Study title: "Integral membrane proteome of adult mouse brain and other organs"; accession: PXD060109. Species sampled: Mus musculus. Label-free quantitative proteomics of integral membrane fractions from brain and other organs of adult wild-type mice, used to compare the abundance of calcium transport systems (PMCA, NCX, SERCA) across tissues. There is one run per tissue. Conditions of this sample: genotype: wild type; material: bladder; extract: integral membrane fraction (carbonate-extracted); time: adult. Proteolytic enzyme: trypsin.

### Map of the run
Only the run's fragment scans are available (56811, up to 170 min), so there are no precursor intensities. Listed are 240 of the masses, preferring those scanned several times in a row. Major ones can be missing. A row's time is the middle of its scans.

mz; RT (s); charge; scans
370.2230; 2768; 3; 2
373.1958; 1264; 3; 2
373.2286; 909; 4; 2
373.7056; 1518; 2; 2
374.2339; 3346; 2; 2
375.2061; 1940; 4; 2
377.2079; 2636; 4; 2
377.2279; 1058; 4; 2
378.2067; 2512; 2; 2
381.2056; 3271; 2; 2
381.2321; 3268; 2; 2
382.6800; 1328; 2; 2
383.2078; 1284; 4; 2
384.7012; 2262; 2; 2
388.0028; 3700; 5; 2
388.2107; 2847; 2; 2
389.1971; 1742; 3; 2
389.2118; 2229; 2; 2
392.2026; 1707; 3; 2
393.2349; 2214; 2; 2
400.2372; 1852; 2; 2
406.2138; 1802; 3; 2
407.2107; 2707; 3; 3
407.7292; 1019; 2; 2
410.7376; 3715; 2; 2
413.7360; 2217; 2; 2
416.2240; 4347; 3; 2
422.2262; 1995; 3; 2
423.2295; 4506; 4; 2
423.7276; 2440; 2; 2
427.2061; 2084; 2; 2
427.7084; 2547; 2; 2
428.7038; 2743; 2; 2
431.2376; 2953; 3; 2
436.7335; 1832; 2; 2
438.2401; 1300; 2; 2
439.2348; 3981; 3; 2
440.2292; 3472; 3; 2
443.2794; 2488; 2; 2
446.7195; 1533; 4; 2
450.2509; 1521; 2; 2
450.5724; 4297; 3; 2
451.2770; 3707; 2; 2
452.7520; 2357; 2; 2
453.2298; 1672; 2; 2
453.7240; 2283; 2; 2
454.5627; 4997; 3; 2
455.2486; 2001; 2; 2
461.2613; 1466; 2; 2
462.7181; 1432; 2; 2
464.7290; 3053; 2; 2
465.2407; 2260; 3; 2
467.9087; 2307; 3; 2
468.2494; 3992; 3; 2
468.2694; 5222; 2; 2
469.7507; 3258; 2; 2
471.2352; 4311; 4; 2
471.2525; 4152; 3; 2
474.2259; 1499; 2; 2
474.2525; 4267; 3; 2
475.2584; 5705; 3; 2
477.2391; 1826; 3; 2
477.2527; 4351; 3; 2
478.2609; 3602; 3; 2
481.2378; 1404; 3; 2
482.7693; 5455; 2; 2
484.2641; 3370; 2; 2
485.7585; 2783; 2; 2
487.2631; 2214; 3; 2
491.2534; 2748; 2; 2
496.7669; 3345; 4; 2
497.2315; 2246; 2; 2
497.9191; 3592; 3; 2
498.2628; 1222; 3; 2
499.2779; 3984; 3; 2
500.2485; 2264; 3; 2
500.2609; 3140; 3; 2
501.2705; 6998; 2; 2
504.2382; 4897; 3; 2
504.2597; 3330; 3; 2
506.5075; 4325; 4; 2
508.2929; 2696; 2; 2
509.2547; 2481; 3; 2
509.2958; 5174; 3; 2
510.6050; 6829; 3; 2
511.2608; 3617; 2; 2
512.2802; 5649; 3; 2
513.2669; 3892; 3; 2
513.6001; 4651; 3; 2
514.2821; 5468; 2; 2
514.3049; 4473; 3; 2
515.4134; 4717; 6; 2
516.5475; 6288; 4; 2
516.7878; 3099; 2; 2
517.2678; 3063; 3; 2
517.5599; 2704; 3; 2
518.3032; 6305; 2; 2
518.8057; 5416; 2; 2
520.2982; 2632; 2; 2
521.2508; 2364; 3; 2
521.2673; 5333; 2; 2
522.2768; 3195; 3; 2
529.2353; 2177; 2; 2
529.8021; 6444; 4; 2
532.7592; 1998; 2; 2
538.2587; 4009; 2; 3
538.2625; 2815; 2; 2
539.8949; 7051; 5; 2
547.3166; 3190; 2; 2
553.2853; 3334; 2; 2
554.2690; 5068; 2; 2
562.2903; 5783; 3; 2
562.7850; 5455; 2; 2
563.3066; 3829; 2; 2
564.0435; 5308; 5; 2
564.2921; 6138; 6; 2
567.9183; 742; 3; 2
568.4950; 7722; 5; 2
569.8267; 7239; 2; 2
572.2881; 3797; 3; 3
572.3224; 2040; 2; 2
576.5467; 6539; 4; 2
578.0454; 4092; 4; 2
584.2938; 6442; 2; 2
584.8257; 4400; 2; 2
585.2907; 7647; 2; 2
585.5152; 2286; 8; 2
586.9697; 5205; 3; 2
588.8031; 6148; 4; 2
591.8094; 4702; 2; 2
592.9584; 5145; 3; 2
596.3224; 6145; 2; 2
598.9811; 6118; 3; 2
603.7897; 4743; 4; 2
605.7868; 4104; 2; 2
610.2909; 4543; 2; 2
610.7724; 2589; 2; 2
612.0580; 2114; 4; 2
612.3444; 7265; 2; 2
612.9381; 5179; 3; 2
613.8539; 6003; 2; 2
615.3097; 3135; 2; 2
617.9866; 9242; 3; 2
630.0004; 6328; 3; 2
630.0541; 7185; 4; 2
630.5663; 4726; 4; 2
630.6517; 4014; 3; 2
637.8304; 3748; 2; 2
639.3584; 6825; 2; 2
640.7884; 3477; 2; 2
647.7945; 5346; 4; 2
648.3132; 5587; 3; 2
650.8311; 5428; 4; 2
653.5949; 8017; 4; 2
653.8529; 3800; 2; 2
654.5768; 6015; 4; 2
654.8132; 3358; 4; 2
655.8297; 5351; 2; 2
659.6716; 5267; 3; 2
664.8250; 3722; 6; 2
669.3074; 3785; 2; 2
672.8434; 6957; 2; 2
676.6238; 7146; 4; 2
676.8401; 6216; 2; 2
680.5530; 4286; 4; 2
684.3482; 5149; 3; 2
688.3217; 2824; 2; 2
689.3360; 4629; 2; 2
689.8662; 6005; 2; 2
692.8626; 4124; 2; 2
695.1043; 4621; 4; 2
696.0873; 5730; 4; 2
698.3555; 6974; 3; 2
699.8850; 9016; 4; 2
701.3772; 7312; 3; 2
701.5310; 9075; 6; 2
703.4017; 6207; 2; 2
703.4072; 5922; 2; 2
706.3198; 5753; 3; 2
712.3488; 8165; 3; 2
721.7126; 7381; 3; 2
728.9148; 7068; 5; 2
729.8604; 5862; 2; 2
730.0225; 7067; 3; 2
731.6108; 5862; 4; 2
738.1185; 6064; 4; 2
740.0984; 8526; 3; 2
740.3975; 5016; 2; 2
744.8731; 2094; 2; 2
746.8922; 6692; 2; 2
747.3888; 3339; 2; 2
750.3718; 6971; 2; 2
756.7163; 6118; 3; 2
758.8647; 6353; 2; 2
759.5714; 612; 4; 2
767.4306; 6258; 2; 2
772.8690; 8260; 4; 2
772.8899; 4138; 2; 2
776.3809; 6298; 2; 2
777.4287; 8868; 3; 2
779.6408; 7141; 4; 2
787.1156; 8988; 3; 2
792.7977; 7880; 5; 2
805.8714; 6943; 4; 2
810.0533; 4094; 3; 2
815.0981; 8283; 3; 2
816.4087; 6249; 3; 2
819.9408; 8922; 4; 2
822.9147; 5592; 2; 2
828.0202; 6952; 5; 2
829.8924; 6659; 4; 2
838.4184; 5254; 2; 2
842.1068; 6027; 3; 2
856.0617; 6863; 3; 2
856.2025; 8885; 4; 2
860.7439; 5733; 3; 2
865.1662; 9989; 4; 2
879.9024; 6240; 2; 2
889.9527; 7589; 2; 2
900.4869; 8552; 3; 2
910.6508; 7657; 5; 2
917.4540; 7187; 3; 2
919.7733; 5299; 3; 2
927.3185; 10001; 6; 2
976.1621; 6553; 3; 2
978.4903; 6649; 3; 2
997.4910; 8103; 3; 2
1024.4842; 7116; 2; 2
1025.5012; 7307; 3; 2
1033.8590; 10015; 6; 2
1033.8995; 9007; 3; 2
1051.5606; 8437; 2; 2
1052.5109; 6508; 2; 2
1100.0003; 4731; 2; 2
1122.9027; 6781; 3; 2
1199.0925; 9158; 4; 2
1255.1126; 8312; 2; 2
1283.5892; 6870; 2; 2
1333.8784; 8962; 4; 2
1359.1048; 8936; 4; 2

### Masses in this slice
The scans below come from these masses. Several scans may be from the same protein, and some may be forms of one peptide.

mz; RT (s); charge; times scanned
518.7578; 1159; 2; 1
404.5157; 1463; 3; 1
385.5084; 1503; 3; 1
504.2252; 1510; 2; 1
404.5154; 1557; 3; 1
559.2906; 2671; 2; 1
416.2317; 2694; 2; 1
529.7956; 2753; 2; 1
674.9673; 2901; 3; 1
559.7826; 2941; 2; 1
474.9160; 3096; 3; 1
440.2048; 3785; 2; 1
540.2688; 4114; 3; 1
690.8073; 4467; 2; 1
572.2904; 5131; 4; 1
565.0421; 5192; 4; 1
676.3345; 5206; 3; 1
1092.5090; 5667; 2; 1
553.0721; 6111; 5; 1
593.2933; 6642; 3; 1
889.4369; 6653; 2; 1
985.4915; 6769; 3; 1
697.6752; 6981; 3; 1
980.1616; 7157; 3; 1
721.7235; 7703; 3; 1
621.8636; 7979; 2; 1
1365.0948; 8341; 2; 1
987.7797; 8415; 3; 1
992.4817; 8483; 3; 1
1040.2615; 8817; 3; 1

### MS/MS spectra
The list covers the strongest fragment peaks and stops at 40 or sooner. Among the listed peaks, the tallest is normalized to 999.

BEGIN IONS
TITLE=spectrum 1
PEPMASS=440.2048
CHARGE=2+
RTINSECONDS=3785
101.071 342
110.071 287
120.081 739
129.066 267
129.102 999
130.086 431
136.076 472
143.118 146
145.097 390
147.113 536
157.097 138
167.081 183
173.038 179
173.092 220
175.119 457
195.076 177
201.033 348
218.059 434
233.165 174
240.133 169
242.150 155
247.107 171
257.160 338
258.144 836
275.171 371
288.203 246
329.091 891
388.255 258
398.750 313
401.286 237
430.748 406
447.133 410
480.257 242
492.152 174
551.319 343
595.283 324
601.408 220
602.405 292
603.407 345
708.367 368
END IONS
Best candidate: C(+57.02)GQ(-17.03)YIQK - likely
Peak assignments: [(101.071, "imm Q"), (129.102, "y1-18"), (130.086, "y1-17"), (136.076, "imm Y"), (147.113, "y1"), (218.059, "b2"), (257.160, "y2-18"), (258.144, "y2-17"), (275.171, "y2"), (329.091, "b3"), (388.255, "y3"), (492.152, "b4"), (551.319, "y4")]

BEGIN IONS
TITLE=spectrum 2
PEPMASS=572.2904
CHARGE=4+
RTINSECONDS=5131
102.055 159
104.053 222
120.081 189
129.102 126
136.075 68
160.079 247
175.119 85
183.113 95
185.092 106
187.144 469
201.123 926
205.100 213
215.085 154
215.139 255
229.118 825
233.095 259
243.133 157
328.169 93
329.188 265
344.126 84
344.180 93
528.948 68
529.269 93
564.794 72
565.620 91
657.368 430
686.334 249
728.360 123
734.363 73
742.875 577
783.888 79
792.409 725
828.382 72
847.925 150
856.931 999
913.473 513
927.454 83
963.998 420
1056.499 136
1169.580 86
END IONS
Best candidate: VEMTLEVLNEREADERPAGK - very likely
Peak assignments: [(102.055, "imm E"), (104.053, "imm M"), (129.102, "y1-18"), (187.144, "int TL-28"), (201.123, "a2"), (205.100, "int MT-28"), (215.085, "int MT-18"), (215.139, "int TL"), (229.118, "b2"), (233.095, "int MT"), (243.133, "int LE"), (329.188, "y6(2+)"), (344.180, "int TLE"), (564.794, "y10(2+)"), (657.368, "y6"), (686.334, "y12(2+)"), (734.363, "y13-17(2+)"), (742.875, "y13(2+)"), (792.409, "y14(2+)"), (847.925, "y15-18(2+)"), (856.931, "y15(2+)"), (913.473, "y16(2+)"), (963.998, "y17(2+)")]

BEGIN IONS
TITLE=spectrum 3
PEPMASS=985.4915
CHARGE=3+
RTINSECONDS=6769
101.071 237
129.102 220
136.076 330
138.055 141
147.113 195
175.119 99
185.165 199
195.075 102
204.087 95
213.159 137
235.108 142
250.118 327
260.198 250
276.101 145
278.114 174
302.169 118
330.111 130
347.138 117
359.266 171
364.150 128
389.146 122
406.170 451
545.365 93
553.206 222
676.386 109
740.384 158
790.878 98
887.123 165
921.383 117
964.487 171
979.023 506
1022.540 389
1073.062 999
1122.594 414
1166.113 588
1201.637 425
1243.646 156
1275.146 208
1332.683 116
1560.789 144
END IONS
Best candidate: NYQM(+15.99)ASVTSPSLVVEC(+57.02)GGERVESVVIK - near certain
Peak assignments: [(101.071, "imm Q"), (129.102, "y1-18"), (136.076, "imm Y"), (147.113, "y1"), (185.165, "int LV-28"), (213.159, "int LV"), (250.118, "a2"), (260.198, "y2"), (276.101, "int QM(+15.99)"), (278.114, "b2"), (347.138, "int QM(+15.99)A"), (359.266, "y3"), (389.146, "b3-17"), (406.170, "b3"), (545.365, "y5"), (553.206, "b4"), (979.023, "y18(2+)"), (1022.540, "y19(2+)"), (1073.062, "y20(2+)"), (1122.594, "y21(2+)"), (1166.113, "y22(2+)"), (1201.637, "y23(2+)"), (1275.146, "y24(2+)"), (1332.683, "y12"), (1560.789, "y14")]

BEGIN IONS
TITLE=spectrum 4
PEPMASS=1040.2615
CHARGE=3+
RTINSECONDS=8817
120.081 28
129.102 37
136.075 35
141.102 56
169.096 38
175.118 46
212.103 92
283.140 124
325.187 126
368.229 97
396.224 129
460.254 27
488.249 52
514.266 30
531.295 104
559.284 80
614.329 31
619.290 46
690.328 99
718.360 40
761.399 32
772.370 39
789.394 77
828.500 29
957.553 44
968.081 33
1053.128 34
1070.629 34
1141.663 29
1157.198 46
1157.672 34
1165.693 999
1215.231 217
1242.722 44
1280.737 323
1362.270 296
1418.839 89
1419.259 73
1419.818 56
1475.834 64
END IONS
Best candidate: APNLYMVPQGIRPVVQLTAIEILAWGLR - near certain
Peak assignments: [(136.075, "imm Y"), (141.102, "a2"), (169.096, "b2"), (175.118, "y1"), (212.103, "int PN"), (283.140, "b3"), (325.187, "int PNL"), (368.229, "a4"), (396.224, "b4"), (488.249, "int PNLY"), (531.295, "y4"), (559.284, "b5"), (619.290, "int PNLYM"), (690.328, "b6"), (718.360, "int PNLYMV"), (761.399, "a7"), (772.370, "b7-17"), (789.394, "b7"), (828.500, "y7"), (957.553, "y8"), (968.081, "y17(2+)"), (1053.128, "y19(2+)"), (1070.629, "y9"), (1141.663, "y10"), (1165.693, "y21(2+)"), (1215.231, "y22(2+)"), (1242.722, "y11"), (1280.737, "y23(2+)"), (1362.270, "y24(2+)"), (1418.839, "y25(2+)"), (1475.834, "y26(2+)")]

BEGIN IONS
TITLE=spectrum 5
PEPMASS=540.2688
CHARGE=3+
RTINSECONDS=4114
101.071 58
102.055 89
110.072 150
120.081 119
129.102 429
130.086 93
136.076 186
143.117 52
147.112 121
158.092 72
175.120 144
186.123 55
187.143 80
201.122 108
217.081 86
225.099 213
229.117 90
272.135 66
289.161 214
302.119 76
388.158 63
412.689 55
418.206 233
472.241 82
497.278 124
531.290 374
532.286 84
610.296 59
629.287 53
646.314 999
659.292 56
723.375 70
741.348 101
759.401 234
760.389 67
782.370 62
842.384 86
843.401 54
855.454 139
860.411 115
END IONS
Best candidate: DEKVGETTIDLENR - near certain
Peak assignments: [(102.055, "imm E"), (158.092, "y1-17"), (175.120, "y1"), (201.122, "int ID-28"), (217.081, "a2"), (229.117, "int ID"), (272.135, "y2-17"), (289.161, "y2"), (418.206, "y3"), (472.241, "b4"), (531.290, "y4"), (629.287, "y5-17"), (646.314, "y5"), (741.348, "b7-18"), (759.401, "y6"), (842.384, "b8-18")]

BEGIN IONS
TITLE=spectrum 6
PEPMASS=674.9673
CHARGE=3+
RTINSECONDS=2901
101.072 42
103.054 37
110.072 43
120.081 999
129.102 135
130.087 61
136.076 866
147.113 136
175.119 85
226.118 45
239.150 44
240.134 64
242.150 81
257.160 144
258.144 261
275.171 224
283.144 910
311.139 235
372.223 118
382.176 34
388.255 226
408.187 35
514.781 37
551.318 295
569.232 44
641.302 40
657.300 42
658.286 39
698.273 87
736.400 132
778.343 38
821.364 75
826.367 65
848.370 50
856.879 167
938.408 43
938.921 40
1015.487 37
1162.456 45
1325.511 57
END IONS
Best candidate: FYASSGEHEKC(+47.98)GQYIQK - very likely
Peak assignments: [(101.072, "imm Q"), (110.072, "imm H"), (120.081, "imm F"), (129.102, "y1-18"), (130.087, "y1-17"), (136.076, "imm Y"), (147.113, "y1"), (242.150, "int IQ"), (257.160, "y2-18"), (258.144, "y2-17"), (275.171, "y2"), (283.144, "a2"), (311.139, "b2"), (382.176, "b3"), (388.255, "y3"), (551.318, "y4"), (641.302, "y10(2+)"), (736.400, "y6"), (821.364, "y14(2+)"), (848.370, "y15-17(2+)"), (856.879, "y15(2+)"), (938.408, "y16(2+)"), (1015.487, "y8")]

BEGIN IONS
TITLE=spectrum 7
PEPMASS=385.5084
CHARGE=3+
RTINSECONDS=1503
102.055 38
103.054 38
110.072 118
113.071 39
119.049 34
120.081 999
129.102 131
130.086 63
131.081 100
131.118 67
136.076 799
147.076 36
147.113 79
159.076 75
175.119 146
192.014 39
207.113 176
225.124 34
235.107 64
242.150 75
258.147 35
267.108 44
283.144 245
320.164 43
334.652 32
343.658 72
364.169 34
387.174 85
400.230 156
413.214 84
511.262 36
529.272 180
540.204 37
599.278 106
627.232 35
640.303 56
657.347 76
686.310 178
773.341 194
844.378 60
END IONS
Compared with scan 6, this peptide measures about 868.38 Da lighter. Shared peaks include that scan's y1. Moved by the same mass, divided by the ion's charge: that scan's y10(2+) to 207.113 (y3(2+) here), y14(2+) to 387.174 (y7(2+) here).
Best candidate: FYASSGEHEK - near certain
Peak assignments: [(102.055, "imm E"), (110.072, "imm H"), (120.081, "imm F"), (129.102, "y1-18"), (130.086, "y1-17"), (131.081, "int AS-28"), (136.076, "imm Y"), (147.113, "y1"), (159.076, "int AS"), (207.113, "y3(2+)"), (235.107, "int YA"), (258.147, "y2-18"), (267.108, "int EH"), (283.144, "a2"), (334.652, "y6-18(2+)"), (343.658, "y6(2+)"), (364.169, "b3-18"), (387.174, "y7(2+)"), (413.214, "y3"), (599.278, "y5"), (686.310, "y6"), (773.341, "y7"), (844.378, "y8")]

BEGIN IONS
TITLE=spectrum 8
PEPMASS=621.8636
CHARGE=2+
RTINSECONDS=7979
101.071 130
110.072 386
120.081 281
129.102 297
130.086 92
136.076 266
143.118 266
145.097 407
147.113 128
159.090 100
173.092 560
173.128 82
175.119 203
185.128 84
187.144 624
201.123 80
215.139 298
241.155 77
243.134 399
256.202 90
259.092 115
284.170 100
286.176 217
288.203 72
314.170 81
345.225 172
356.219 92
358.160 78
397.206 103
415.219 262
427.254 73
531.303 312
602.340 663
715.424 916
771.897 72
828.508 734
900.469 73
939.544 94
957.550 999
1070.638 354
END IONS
Relative to scan 4, the neutral mass is about 1876.05 Da lighter. Shared peaks include scan 4's y1, y4, y7, y8 and y9.
Best candidate: TAIEILAWGLR - near certain
Peak assignments: [(145.097, "a2"), (159.090, "imm W"), (173.092, "b2"), (175.119, "y1"), (185.128, "int AI"), (215.139, "int IE-28"), (243.134, "int IE"), (286.176, "b3"), (288.203, "y2"), (314.170, "int AIE"), (345.225, "y3"), (356.219, "int IEI"), (397.206, "b4-18"), (415.219, "b4"), (427.254, "int AIEI"), (531.303, "y4"), (602.340, "y5"), (715.424, "y6"), (828.508, "y7"), (939.544, "y8-18"), (957.550, "y8"), (1070.638, "y9")]

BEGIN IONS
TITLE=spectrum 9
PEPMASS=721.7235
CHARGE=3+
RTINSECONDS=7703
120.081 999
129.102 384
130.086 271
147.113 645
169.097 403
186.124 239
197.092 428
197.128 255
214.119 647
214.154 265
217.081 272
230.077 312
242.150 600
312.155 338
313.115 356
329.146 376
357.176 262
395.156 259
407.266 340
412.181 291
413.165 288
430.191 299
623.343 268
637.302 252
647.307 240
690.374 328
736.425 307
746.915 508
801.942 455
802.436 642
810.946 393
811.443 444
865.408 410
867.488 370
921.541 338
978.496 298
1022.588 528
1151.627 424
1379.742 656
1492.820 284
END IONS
Best candidate: VNDTIQIDLETGKITDFIK - near certain
Peak assignments: [(120.081, "imm F"), (129.102, "y1-18"), (130.086, "y1-17"), (147.113, "y1"), (186.124, "a2"), (197.092, "b2-17"), (214.119, "b2"), (214.154, "int IQ-28"), (217.081, "int DT"), (230.077, "int ND"), (242.150, "int IQ"), (329.146, "b3"), (357.176, "int QID"), (407.266, "y3"), (412.181, "b4-18"), (413.165, "b4-17"), (430.191, "b4"), (623.343, "y5"), (690.374, "y12(2+)"), (736.425, "y6"), (746.915, "y13(2+)"), (801.942, "y14-18(2+)"), (802.436, "y14-17(2+)"), (810.946, "y14(2+)"), (811.443, "y14(2+)+i"), (867.488, "y15(2+)"), (921.541, "y8"), (1022.588, "y9"), (1151.627, "y10"), (1379.742, "y12"), (1492.820, "y13")]

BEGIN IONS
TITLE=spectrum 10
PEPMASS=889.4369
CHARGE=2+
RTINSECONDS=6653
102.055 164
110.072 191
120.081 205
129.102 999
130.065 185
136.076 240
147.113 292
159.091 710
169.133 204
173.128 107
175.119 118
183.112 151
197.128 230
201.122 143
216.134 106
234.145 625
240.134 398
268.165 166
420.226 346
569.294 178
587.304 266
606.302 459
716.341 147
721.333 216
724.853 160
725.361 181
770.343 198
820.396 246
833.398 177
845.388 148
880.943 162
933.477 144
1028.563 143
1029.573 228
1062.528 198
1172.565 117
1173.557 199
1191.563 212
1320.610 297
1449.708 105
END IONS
Best candidate: LSEKEEEIVDWWSK - near certain
Peak assignments: [(102.055, "imm E"), (129.102, "y1-18"), (147.113, "y1"), (159.091, "imm W"), (173.128, "a2"), (183.112, "b2-18"), (201.122, "b2"), (216.134, "y2-18"), (234.145, "y2"), (420.226, "y3"), (569.294, "b5-18"), (587.304, "b5"), (606.302, "y4"), (716.341, "b6"), (721.333, "y5"), (724.853, "y11(2+)"), (725.361, "y11(2+)+i"), (820.396, "y6"), (845.388, "b7"), (933.477, "y7"), (1062.528, "y8"), (1172.565, "b10"), (1173.557, "y9-18"), (1191.563, "y9"), (1320.610, "y10")]

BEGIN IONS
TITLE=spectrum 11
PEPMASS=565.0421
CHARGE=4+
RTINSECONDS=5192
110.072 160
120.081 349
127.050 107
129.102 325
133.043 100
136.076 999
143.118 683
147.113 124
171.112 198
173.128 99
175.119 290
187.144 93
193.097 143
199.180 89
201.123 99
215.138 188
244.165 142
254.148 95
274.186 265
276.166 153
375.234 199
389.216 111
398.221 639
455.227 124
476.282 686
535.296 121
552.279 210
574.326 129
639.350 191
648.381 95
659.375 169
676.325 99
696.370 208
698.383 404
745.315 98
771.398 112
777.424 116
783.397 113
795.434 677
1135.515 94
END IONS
Best candidate: AVDEKGWEYGITIPPDNKPK - very likely
Peak assignments: [(129.102, "y1-18"), (136.076, "imm Y"), (143.118, "a2"), (147.113, "y1"), (171.112, "b2"), (187.144, "int IT-28"), (215.138, "int IT"), (244.165, "y2"), (389.216, "y7-18(2+)"), (398.221, "y7(2+)"), (455.227, "int PDNK"), (552.279, "int PPDNK"), (698.383, "y6"), (777.424, "y7-18"), (795.434, "y7")]

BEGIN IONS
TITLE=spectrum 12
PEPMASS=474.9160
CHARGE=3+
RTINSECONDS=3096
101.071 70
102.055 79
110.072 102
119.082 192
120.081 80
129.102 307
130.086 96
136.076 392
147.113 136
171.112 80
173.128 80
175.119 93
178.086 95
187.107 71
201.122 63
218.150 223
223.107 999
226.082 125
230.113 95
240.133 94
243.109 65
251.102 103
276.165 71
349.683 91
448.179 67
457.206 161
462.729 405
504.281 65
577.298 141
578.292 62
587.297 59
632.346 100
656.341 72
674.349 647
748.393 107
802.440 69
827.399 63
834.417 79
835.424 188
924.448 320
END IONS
Best candidate: TQGLVPEH(+57.02)VETR - likely
Peak assignments: [(101.071, "imm Q"), (102.055, "imm E"), (110.072, "imm H"), (175.119, "y1"), (230.113, "b2"), (276.165, "y2"), (349.683, "y5(2+)"), (462.729, "y7(2+)"), (504.281, "y4"), (827.399, "y6"), (924.448, "y7")]

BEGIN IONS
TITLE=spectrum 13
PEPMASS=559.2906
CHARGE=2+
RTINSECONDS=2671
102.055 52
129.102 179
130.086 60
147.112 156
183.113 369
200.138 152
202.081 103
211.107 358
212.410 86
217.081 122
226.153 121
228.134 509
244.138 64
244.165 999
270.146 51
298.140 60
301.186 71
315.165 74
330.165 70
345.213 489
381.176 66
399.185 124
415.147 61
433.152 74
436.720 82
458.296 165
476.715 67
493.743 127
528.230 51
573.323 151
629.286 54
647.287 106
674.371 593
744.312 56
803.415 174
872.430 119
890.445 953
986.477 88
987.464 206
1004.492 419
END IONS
Best candidate: LNSETDITPK - near certain
Peak assignments: [(102.055, "imm E"), (129.102, "y1-18"), (130.086, "y1-17"), (147.112, "y1"), (200.138, "a2"), (202.081, "int NS"), (211.107, "b2-17"), (217.081, "int SE"), (226.153, "y2-18"), (228.134, "b2"), (244.165, "y2"), (298.140, "b3-17"), (315.165, "b3"), (330.165, "int TDI"), (345.213, "y3"), (436.720, "y8-18(2+)"), (458.296, "y4"), (493.743, "y9-18(2+)"), (528.230, "b5-17"), (573.323, "y5"), (674.371, "y6"), (803.415, "y7"), (872.430, "y8-18"), (890.445, "y8"), (986.477, "y9-18"), (987.464, "y9-17"), (1004.492, "y9")]

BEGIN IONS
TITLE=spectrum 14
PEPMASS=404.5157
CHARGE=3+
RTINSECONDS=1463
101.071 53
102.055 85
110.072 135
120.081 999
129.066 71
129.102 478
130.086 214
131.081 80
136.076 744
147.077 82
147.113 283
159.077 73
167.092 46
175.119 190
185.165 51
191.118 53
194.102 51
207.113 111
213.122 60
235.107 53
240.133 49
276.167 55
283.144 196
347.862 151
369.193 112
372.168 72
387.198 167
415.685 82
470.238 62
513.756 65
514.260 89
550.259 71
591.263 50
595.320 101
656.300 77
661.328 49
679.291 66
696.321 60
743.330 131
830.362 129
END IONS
Relative to scan 7, this peptide measures about 57.02 Da heavier. Recurring here: that scan's y1. Moved by the same mass, divided by the ion's charge: that scan's y3 to 470.238, y5 to 656.300, y6 to 743.330, y6(2+) to 372.168, y7 to 830.362.
Best candidate: FYASSGEH(+57.02)EK - toss-up; else FYASSGEHE(+57.02)K - long shot
The fragments leave the site open.
Peak assignments (best match): [(102.055, "imm E"), (110.072, "imm H"), (120.081, "imm F"), (129.102, "y1-18"), (130.086, "y1-17"), (131.081, "int AS-28"), (136.076, "imm Y"), (147.113, "y1"), (159.077, "int AS"), (207.113, "int YA-28"), (235.107, "int YA"), (283.144, "a2"), (372.168, "y6(2+)"), (415.685, "y7(2+)"), (470.238, "y3"), (656.300, "y5"), (743.330, "y6"), (830.362, "y7")]

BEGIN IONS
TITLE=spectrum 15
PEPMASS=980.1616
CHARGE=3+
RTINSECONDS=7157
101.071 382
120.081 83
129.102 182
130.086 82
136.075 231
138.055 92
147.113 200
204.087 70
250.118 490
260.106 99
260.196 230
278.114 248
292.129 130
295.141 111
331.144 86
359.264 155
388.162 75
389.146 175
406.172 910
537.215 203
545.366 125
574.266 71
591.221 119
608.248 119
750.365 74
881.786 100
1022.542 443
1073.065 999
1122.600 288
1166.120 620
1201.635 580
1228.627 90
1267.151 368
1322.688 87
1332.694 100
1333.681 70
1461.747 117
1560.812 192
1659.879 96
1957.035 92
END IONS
Compared with scan 3, the neutral mass is about 15.99 Da lighter. Shared peaks include scan 3's y5, y12, y14, y19(2+), y20(2+), y21(2+), y22(2+) and y23(2+). Moved by the same mass, divided by the ion's charge: scan 3's b4 to 537.215, y24(2+) to 1267.151.
Best candidate: NYQMASVTSPSLVVEC(+57.02)GGERVESVVIK - near certain
Peak assignments: [(101.071, "imm Q"), (129.102, "y1-18"), (130.086, "y1-17"), (136.075, "imm Y"), (147.113, "y1"), (250.118, "a2"), (260.106, "b2-18"), (260.196, "y2"), (278.114, "b2"), (292.129, "int YQ"), (331.144, "int QMA"), (359.264, "y3"), (388.162, "b3-18"), (389.146, "b3-17"), (406.172, "b3"), (537.215, "b4"), (545.366, "y5"), (591.221, "b5-17"), (608.248, "b5"), (1022.542, "y19(2+)"), (1073.065, "y20(2+)"), (1122.600, "y21(2+)"), (1166.120, "y22(2+)"), (1201.635, "y23(2+)"), (1267.151, "y24(2+)"), (1322.688, "y25-17(2+)"), (1332.694, "y12"), (1461.747, "y13"), (1560.812, "y14"), (1659.879, "y15"), (1957.035, "y18")]

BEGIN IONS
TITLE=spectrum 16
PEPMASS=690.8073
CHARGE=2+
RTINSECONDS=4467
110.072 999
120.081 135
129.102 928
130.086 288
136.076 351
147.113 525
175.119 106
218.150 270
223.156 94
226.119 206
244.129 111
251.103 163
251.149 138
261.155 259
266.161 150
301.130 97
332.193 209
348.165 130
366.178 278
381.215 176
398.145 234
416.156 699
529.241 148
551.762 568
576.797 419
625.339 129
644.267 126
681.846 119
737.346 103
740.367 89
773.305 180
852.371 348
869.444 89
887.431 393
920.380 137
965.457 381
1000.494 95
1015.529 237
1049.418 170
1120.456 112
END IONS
Best candidate: DYHLDEFEANK - near certain
Peak assignments: [(110.072, "imm H"), (120.081, "imm F"), (129.102, "y1-18"), (130.086, "y1-17"), (136.076, "imm Y"), (147.113, "y1"), (223.156, "int HL-28"), (244.129, "y2-17"), (251.103, "a2"), (251.149, "int HL"), (261.155, "y2"), (301.130, "int YH"), (332.193, "y3"), (366.178, "int HLD"), (398.145, "b3-18"), (416.156, "b3"), (529.241, "b4"), (551.762, "y9(2+)"), (644.267, "b5"), (737.346, "y6"), (773.305, "b6"), (852.371, "y7"), (920.380, "b7"), (965.457, "y8"), (1049.418, "b8"), (1120.456, "b9")]

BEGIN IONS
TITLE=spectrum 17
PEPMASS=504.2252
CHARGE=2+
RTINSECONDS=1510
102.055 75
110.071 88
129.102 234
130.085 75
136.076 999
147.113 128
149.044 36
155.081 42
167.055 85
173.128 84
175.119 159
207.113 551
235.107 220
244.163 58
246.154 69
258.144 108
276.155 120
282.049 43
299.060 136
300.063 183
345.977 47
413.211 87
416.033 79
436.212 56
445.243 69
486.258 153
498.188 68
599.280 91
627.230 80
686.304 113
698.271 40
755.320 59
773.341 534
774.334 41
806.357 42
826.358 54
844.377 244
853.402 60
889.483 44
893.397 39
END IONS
Compared with scan 7, the neutral mass is about 147.07 Da lighter. The peaks in common include that scan's y1, y3, y5, y6, y7 and y8.
Best candidate: YASSGEHEK - near certain
Peak assignments: [(102.055, "imm E"), (110.071, "imm H"), (129.102, "y1-18"), (130.085, "y1-17"), (136.076, "imm Y"), (147.113, "y1"), (207.113, "a2"), (235.107, "b2"), (258.144, "y2-18"), (276.155, "y2"), (413.211, "y3"), (599.280, "y5"), (686.304, "y6"), (773.341, "y7"), (844.377, "y8")]

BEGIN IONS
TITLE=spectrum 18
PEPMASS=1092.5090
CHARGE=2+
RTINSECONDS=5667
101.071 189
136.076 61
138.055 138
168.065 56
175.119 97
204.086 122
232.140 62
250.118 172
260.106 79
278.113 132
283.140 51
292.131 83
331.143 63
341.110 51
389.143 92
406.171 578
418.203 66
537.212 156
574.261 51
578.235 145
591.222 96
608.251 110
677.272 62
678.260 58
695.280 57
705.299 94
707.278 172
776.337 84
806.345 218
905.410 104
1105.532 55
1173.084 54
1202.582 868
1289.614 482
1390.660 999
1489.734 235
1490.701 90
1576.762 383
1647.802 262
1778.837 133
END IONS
Compared with scan 15, this peptide measures about 754.46 Da lighter. Shared peaks include scan 15's b2, b3, b4 and b5. Moved by the same mass: scan 15's y12 to 578.235 (y5 here), y13 to 707.278 (y6 here), y14 to 806.345 (y7 here), y15 to 905.410 (y8 here), y18 to 1202.582 (y11 here).
Best candidate: NYQMASVTSPSLVVEC(+57.02)GGER - near certain
Peak assignments: [(101.071, "imm Q"), (136.076, "imm Y"), (175.119, "y1"), (250.118, "a2"), (260.106, "b2-18"), (278.113, "b2"), (292.131, "int YQ"), (331.143, "int QMA"), (389.143, "b3-17"), (406.171, "b3"), (418.203, "y4"), (537.212, "b4"), (578.235, "y5"), (591.222, "b5-17"), (608.251, "b5"), (677.272, "b6-18"), (678.260, "b6-17"), (695.280, "b6"), (707.278, "y6"), (776.337, "b7-18"), (806.345, "y7"), (905.410, "y8"), (1105.532, "y10"), (1202.582, "y11"), (1289.614, "y12"), (1390.660, "y13"), (1489.734, "y14"), (1576.762, "y15"), (1647.802, "y16"), (1778.837, "y17")]

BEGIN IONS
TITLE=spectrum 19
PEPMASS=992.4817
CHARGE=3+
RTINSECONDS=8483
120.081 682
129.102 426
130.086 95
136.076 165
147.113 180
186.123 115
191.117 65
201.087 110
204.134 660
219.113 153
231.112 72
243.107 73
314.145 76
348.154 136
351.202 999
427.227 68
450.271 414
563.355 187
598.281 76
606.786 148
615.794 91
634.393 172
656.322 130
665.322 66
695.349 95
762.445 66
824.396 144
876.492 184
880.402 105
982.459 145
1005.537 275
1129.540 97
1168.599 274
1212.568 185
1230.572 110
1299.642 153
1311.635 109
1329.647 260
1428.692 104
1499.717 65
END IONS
Best candidate: KFNSFAEGTFTVFAEMYENQALVFGK - near certain
Peak assignments: [(120.081, "imm F"), (129.102, "y1-18"), (130.086, "y1-17"), (136.076, "imm Y"), (147.113, "y1"), (186.123, "y2-18"), (191.117, "int FA-28"), (201.087, "int AE"), (204.134, "y2"), (219.113, "int FA"), (243.107, "int NQ"), (314.145, "int NQA"), (348.154, "int FAE"), (351.202, "y3"), (427.227, "int NQAL"), (450.271, "y4"), (563.355, "y5"), (606.786, "b11-18(2+)"), (615.794, "b11(2+)"), (634.393, "y6"), (656.322, "b12-18(2+)"), (665.322, "b12(2+)"), (695.349, "b6"), (762.445, "y7"), (824.396, "b7"), (876.492, "y8"), (982.459, "b9"), (1005.537, "y9"), (1129.540, "b10"), (1168.599, "y10"), (1212.568, "b11-18"), (1230.572, "b11"), (1299.642, "y11"), (1311.635, "b12-18"), (1329.647, "b12"), (1428.692, "y12"), (1499.717, "y13")]

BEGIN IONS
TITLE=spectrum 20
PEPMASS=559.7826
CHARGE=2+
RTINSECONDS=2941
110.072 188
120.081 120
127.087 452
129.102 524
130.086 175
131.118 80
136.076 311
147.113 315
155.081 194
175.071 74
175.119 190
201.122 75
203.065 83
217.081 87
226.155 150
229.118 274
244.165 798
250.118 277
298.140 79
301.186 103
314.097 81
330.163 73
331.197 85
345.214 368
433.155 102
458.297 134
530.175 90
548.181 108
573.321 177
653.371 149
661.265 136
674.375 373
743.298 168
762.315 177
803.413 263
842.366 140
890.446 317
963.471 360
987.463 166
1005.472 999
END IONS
Against scan 13, the neutral mass is about 0.98 Da heavier. Recurring here: scan 13's y1, y2, y3, y4, y5, y6, y7 and y8. Moved by the same mass: scan 13's b2 to 229.118, y9 to 1005.472.
Best candidate: LN(+0.98)SETDITPK - near certain
Peak assignments: [(129.102, "y1-18"), (130.086, "y1-17"), (147.113, "y1"), (175.071, "int N(+0.98)S-28"), (201.122, "a2"), (203.065, "int N(+0.98)S"), (217.081, "int SE"), (226.155, "y2-18"), (229.118, "b2"), (244.165, "y2"), (298.140, "b3-18"), (345.214, "y3"), (433.155, "int N(+0.98)SET"), (458.297, "y4"), (573.321, "y5"), (661.265, "b6"), (674.375, "y6"), (803.413, "y7"), (890.446, "y8"), (987.463, "y9-18"), (1005.472, "y9")]

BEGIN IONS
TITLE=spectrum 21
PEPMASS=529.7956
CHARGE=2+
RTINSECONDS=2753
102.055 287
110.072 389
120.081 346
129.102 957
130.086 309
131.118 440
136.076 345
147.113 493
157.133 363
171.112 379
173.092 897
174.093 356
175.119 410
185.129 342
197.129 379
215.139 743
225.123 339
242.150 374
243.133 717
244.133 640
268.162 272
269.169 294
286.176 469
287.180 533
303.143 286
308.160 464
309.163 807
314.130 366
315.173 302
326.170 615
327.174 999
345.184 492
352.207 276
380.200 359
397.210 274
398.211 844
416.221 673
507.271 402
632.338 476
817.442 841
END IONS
Best candidate: LQSNIE(+57.02)AVK - long shot
Peak assignments: [(129.102, "y1-18"), (130.086, "y1-17"), (147.113, "y1"), (225.123, "b2-17"), (242.150, "b2"), (817.442, "y7")]

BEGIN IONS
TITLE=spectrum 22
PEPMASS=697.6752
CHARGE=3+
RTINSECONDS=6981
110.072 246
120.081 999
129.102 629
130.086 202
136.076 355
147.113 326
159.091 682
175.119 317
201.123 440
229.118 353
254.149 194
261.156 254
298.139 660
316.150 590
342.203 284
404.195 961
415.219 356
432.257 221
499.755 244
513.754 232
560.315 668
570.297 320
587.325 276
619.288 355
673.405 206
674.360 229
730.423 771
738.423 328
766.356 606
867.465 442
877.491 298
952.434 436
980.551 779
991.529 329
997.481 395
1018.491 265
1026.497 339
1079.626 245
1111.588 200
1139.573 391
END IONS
Best candidate: PPNRPETSFLWFTNPC(+57.02)K - very likely
Peak assignments: [(120.081, "imm F"), (129.102, "y1-18"), (130.086, "y1-17"), (147.113, "y1"), (159.091, "imm W"), (404.195, "y3"), (513.754, "b9(2+)"), (570.297, "b10(2+)"), (619.288, "y5"), (766.356, "y6"), (952.434, "y7"), (997.481, "y16(2+)"), (1026.497, "b9"), (1111.588, "a10"), (1139.573, "b10")]

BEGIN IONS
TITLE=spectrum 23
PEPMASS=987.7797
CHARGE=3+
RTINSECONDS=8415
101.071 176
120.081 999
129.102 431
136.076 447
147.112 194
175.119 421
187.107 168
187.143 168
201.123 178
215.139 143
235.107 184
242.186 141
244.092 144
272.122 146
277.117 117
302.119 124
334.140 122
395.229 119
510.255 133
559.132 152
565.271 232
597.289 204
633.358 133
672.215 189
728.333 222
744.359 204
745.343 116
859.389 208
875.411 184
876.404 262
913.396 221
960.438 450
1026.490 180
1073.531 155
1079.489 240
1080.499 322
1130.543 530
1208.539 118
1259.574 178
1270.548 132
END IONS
Best candidate: LKIYDC(+47.98)ELEDVADFEGLTDFSDTFK - very likely
Peak assignments: [(120.081, "imm F"), (129.102, "y1-18"), (136.076, "imm Y"), (147.112, "y1"), (187.143, "int LT-28"), (215.139, "int LT"), (235.107, "int FS"), (242.186, "b2"), (277.117, "int FE"), (334.140, "int ADF"), (395.229, "y3"), (510.255, "y4"), (559.132, "int YDC(+47.98)E"), (597.289, "y5"), (633.358, "b5"), (744.359, "y6"), (859.389, "y7"), (913.396, "b7"), (960.438, "y8"), (1026.490, "b8"), (1073.531, "y9"), (1080.499, "y19-18(2+)"), (1130.543, "y10"), (1259.574, "y11"), (1270.548, "b10")]

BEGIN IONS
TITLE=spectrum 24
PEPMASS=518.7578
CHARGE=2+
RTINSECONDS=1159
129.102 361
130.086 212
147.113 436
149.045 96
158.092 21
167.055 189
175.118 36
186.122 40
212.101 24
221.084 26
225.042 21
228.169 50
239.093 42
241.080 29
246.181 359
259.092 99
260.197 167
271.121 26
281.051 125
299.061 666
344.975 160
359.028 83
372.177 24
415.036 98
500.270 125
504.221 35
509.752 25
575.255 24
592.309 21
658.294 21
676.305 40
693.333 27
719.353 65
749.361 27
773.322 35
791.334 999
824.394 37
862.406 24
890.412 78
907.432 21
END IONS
Best candidate: MRSEATDVK - near certain
Peak assignments: [(129.102, "y1-18"), (130.086, "y1-17"), (147.113, "y1"), (228.169, "y2-18"), (246.181, "y2"), (271.121, "b2-17"), (504.221, "b4"), (509.752, "precursor-18(2+)"), (575.255, "b5"), (658.294, "b6-18"), (676.305, "b6"), (749.361, "y7"), (773.322, "b7-18"), (791.334, "b7"), (862.406, "a8"), (890.412, "b8")]

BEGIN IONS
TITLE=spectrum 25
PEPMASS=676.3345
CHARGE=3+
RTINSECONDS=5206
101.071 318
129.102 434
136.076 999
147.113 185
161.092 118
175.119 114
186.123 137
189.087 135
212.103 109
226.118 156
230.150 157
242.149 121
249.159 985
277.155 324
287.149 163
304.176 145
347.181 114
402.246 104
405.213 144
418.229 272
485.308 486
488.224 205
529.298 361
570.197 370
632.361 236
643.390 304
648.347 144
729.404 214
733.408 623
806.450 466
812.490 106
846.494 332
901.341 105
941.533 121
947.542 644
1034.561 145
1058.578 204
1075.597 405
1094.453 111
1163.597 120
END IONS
Best candidate: FRC(+47.98)DPYAGKEDIVPQLK - toss-up
Peak assignments: [(101.071, "imm Q"), (129.102, "y1-18"), (136.076, "imm Y"), (147.113, "y1"), (287.149, "b2-17"), (304.176, "b2"), (485.308, "y4"), (570.197, "b4"), (729.404, "y13(2+)"), (812.490, "y7"), (901.341, "b7"), (941.533, "y8")]

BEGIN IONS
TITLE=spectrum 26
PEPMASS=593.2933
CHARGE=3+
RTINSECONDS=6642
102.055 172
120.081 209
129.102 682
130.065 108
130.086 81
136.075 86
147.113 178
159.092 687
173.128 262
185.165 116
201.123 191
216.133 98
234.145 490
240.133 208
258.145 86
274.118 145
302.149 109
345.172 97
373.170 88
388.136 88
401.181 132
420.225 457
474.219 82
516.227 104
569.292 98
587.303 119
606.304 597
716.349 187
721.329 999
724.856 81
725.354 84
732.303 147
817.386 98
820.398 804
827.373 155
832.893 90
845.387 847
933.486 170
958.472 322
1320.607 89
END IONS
Same neutral mass as scan 10, in a different charge state and at about the same time. Recurring here: that scan's y2, y3, y4, y5, y6, y7, y10 and y11(2+).
Best candidate: LSEKEEEIVDWWSK - near certain
Peak assignments: [(102.055, "imm E"), (129.102, "y1-18"), (130.086, "y1-17"), (147.113, "y1"), (159.092, "imm W"), (173.128, "a2"), (201.123, "b2"), (216.133, "y2-18"), (234.145, "y2"), (240.133, "int EK-18"), (258.145, "int EK"), (274.118, "int WS"), (388.136, "int EEE"), (401.181, "int VDW"), (420.225, "y3"), (474.219, "int SEKE"), (516.227, "int EKEE"), (569.292, "b5-18"), (587.303, "b5"), (606.304, "y4"), (716.349, "b6"), (721.329, "y5"), (724.856, "y11(2+)"), (725.354, "y11(2+)+i"), (820.398, "y6"), (827.373, "b7-18"), (832.893, "y13(2+)"), (845.387, "b7"), (933.486, "y7"), (958.472, "b8"), (1320.607, "y10")]

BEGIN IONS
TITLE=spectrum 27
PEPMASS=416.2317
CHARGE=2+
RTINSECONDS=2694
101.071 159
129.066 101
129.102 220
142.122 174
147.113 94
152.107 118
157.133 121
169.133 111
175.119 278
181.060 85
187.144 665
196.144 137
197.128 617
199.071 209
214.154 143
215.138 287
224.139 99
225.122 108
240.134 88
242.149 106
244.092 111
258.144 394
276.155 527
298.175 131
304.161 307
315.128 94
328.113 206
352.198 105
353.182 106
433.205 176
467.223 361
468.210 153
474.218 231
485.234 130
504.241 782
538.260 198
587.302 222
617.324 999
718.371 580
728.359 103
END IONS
Best candidate: LTIAEER - near certain
Peak assignments: [(175.119, "y1"), (187.144, "a2"), (197.128, "b2-18"), (215.138, "b2"), (304.161, "y2"), (433.205, "y3"), (504.241, "y4"), (617.324, "y5"), (718.371, "y6")]

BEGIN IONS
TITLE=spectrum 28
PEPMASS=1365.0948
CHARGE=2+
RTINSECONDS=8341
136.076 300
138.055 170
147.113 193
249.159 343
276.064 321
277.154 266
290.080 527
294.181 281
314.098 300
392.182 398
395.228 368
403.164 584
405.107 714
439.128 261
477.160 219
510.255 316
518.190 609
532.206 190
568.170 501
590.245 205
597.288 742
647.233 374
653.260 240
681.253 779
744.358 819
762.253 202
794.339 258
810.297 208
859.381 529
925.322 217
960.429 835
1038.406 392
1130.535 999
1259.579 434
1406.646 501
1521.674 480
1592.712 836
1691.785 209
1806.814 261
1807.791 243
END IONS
Against scan 23, the neutral mass is about 232.14 Da lighter. Shared peaks include scan 23's y3, y4, y5, y6, y7, y8, y10 and y11. Shifted by that mass: that scan's b7 to 681.253 (b5 here), b8 to 794.339 (b6 here), b10 to 1038.406 (b8 here).
Best candidate: IYDC(+57.02)ELEDVADFEGLTDFSDTFK - near certain
Peak assignments: [(136.076, "imm Y"), (147.113, "y1"), (249.159, "a2"), (276.064, "int DC(+57.02)"), (277.154, "b2"), (290.080, "int C(+57.02)E"), (294.181, "y2"), (392.182, "b3"), (395.228, "y3"), (403.164, "int C(+57.02)EL"), (405.107, "int DC(+57.02)E"), (439.128, "int YDC(+57.02)"), (510.255, "y4"), (518.190, "int DC(+57.02)EL"), (532.206, "int C(+57.02)ELE"), (568.170, "int YDC(+57.02)E"), (597.288, "y5"), (653.260, "a5"), (681.253, "b5"), (744.358, "y6"), (794.339, "b6"), (859.381, "y7"), (960.429, "y8"), (1038.406, "b8"), (1130.535, "y10"), (1259.579, "y11"), (1406.646, "y12"), (1521.674, "y13"), (1592.712, "y14"), (1691.785, "y15"), (1806.814, "y16")]

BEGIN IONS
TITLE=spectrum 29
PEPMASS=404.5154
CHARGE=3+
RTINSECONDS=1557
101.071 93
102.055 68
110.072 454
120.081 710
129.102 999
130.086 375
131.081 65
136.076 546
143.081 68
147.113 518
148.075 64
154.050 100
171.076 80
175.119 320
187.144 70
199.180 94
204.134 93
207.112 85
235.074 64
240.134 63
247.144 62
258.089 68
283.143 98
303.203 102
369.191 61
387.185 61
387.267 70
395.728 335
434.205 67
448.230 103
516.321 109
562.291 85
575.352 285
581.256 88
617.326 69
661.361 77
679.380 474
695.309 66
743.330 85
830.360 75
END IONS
Best candidate: FYASSGEH(+57.02)EK - long shot; else FYASSGE(+57.02)HEK - long shot; else FYASSGEHE(+57.02)K - long shot
The fragments leave the site open.
Peak assignments (best match): [(102.055, "imm E"), (110.072, "imm H"), (120.081, "imm F"), (129.102, "y1-18"), (130.086, "y1-17"), (136.076, "imm Y"), (147.113, "y1"), (283.143, "a2"), (743.330, "y6"), (830.360, "y7")]

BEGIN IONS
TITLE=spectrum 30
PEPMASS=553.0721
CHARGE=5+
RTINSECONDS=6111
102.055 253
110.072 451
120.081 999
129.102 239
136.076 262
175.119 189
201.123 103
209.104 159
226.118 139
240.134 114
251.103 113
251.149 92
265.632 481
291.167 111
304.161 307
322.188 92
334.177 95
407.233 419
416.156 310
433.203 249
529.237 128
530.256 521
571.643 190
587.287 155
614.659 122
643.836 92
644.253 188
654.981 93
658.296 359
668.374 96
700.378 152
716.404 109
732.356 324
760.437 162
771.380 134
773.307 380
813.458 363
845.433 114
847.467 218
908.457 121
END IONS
Compared with scan 16, this peptide measures about 1380.72 Da heavier. Shared peaks include that scan's b3, b4 and b6.
Best candidate: DYHLDEFEANKILHQHLGAPEER - near certain
Peak assignments: [(102.055, "imm E"), (110.072, "imm H"), (120.081, "imm F"), (136.076, "imm Y"), (175.119, "y1"), (226.118, "int GAP"), (251.103, "a2"), (251.149, "int HL"), (265.632, "y4(2+)"), (304.161, "y2"), (416.156, "b3"), (433.203, "y3"), (529.237, "b4"), (530.256, "y4"), (571.643, "y15(3+)"), (587.287, "y10(2+)"), (614.659, "y16(3+)"), (643.836, "y11(2+)"), (700.378, "y12(2+)"), (773.307, "b6"), (908.457, "y8")]

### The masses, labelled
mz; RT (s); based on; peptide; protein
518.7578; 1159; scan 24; MRSEATDVK; Myof
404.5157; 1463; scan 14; FYASSGEH(+57.02)EK (uncertain); Myof, if the peptide is right
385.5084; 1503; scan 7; FYASSGEHEK; Myof
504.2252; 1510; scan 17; YASSGEHEK; Myof
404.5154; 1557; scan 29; FYASSGEH(+57.02)EK (only a guess); Myof, if the peptide is right
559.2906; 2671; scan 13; LNSETDITPK; Myof
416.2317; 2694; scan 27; LTIAEER; Rps4x
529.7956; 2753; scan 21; LQSNIE(+57.02)AVK (only a guess); Myof, if the peptide is right
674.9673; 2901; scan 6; FYASSGEHEKC(+47.98)GQYIQK; Myof
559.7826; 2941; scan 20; LN(+0.98)SETDITPK; Myof
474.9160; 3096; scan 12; TQGLVPEH(+57.02)VETR (uncertain); Myof (or a close relative), if the peptide is right
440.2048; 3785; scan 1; C(+57.02)GQ(-17.03)YIQK (uncertain); Myof, if the peptide is right
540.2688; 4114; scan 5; DEKVGETTIDLENR; Myof
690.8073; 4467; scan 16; DYHLDEFEANK; Myof
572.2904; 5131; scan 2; VEMTLEVLNEREADERPAGK; Myof
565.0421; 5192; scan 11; AVDEKGWEYGITIPPDNKPK; Myof
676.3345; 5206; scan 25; FRC(+47.98)DPYAGKEDIVPQLK (only a guess); Myof, if the peptide is right
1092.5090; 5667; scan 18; NYQMASVTSPSLVVEC(+57.02)GGER; Myof
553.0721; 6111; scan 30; DYHLDEFEANKILHQHLGAPEER; Myof
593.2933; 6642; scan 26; LSEKEEEIVDWWSK; Myof
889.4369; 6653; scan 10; LSEKEEEIVDWWSK; Myof
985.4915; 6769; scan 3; NYQM(+15.99)ASVTSPSLVVEC(+57.02)GGERVESVVIK; Myof
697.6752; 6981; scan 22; PPNRPETSFLWFTNPC(+57.02)K; Myof
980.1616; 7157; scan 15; NYQMASVTSPSLVVEC(+57.02)GGERVESVVIK; Myof
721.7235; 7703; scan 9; VNDTIQIDLETGKITDFIK; Rps4x
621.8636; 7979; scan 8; TAIEILAWGLR; Myof (or a close relative)
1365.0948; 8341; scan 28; IYDC(+57.02)ELEDVADFEGLTDFSDTFK; Myof
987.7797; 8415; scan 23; LKIYDC(+47.98)ELEDVADFEGLTDFSDTFK; Myof
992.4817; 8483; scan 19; KFNSFAEGTFTVFAEMYENQALVFGK; Myof
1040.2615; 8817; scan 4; APNLYMVPQGIRPVVQLTAIEILAWGLR; Myof

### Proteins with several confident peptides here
- Scans 2, 3, 4, 5, 6, 7, 8, 10, 11, 13, 15, 16, 17, 18, 19, 20, 22, 23, 24, 26, 28 and 30: 19 peptides of Myoferlin (Myof, Q69ZN7). These scans cover residues 727-735, 835-860, 974-993, 1225-1234, 1274-1301, 1305-1331, 1430-1460, 1465-1489, 1618-1631, 1691-1713, 1953-1972 and 1985-2001 of its 2048 residues. 1 of the peptides could also come from a close relative. Scans 1, 12, 14, 21, 25 and 29 may belong here too.
- Scans 9 and 27: 2 peptides of Small ribosomal subunit protein eS4 (Rps4x, P62702). These scans cover residues 156-174 and 246-252 of its 263 residues.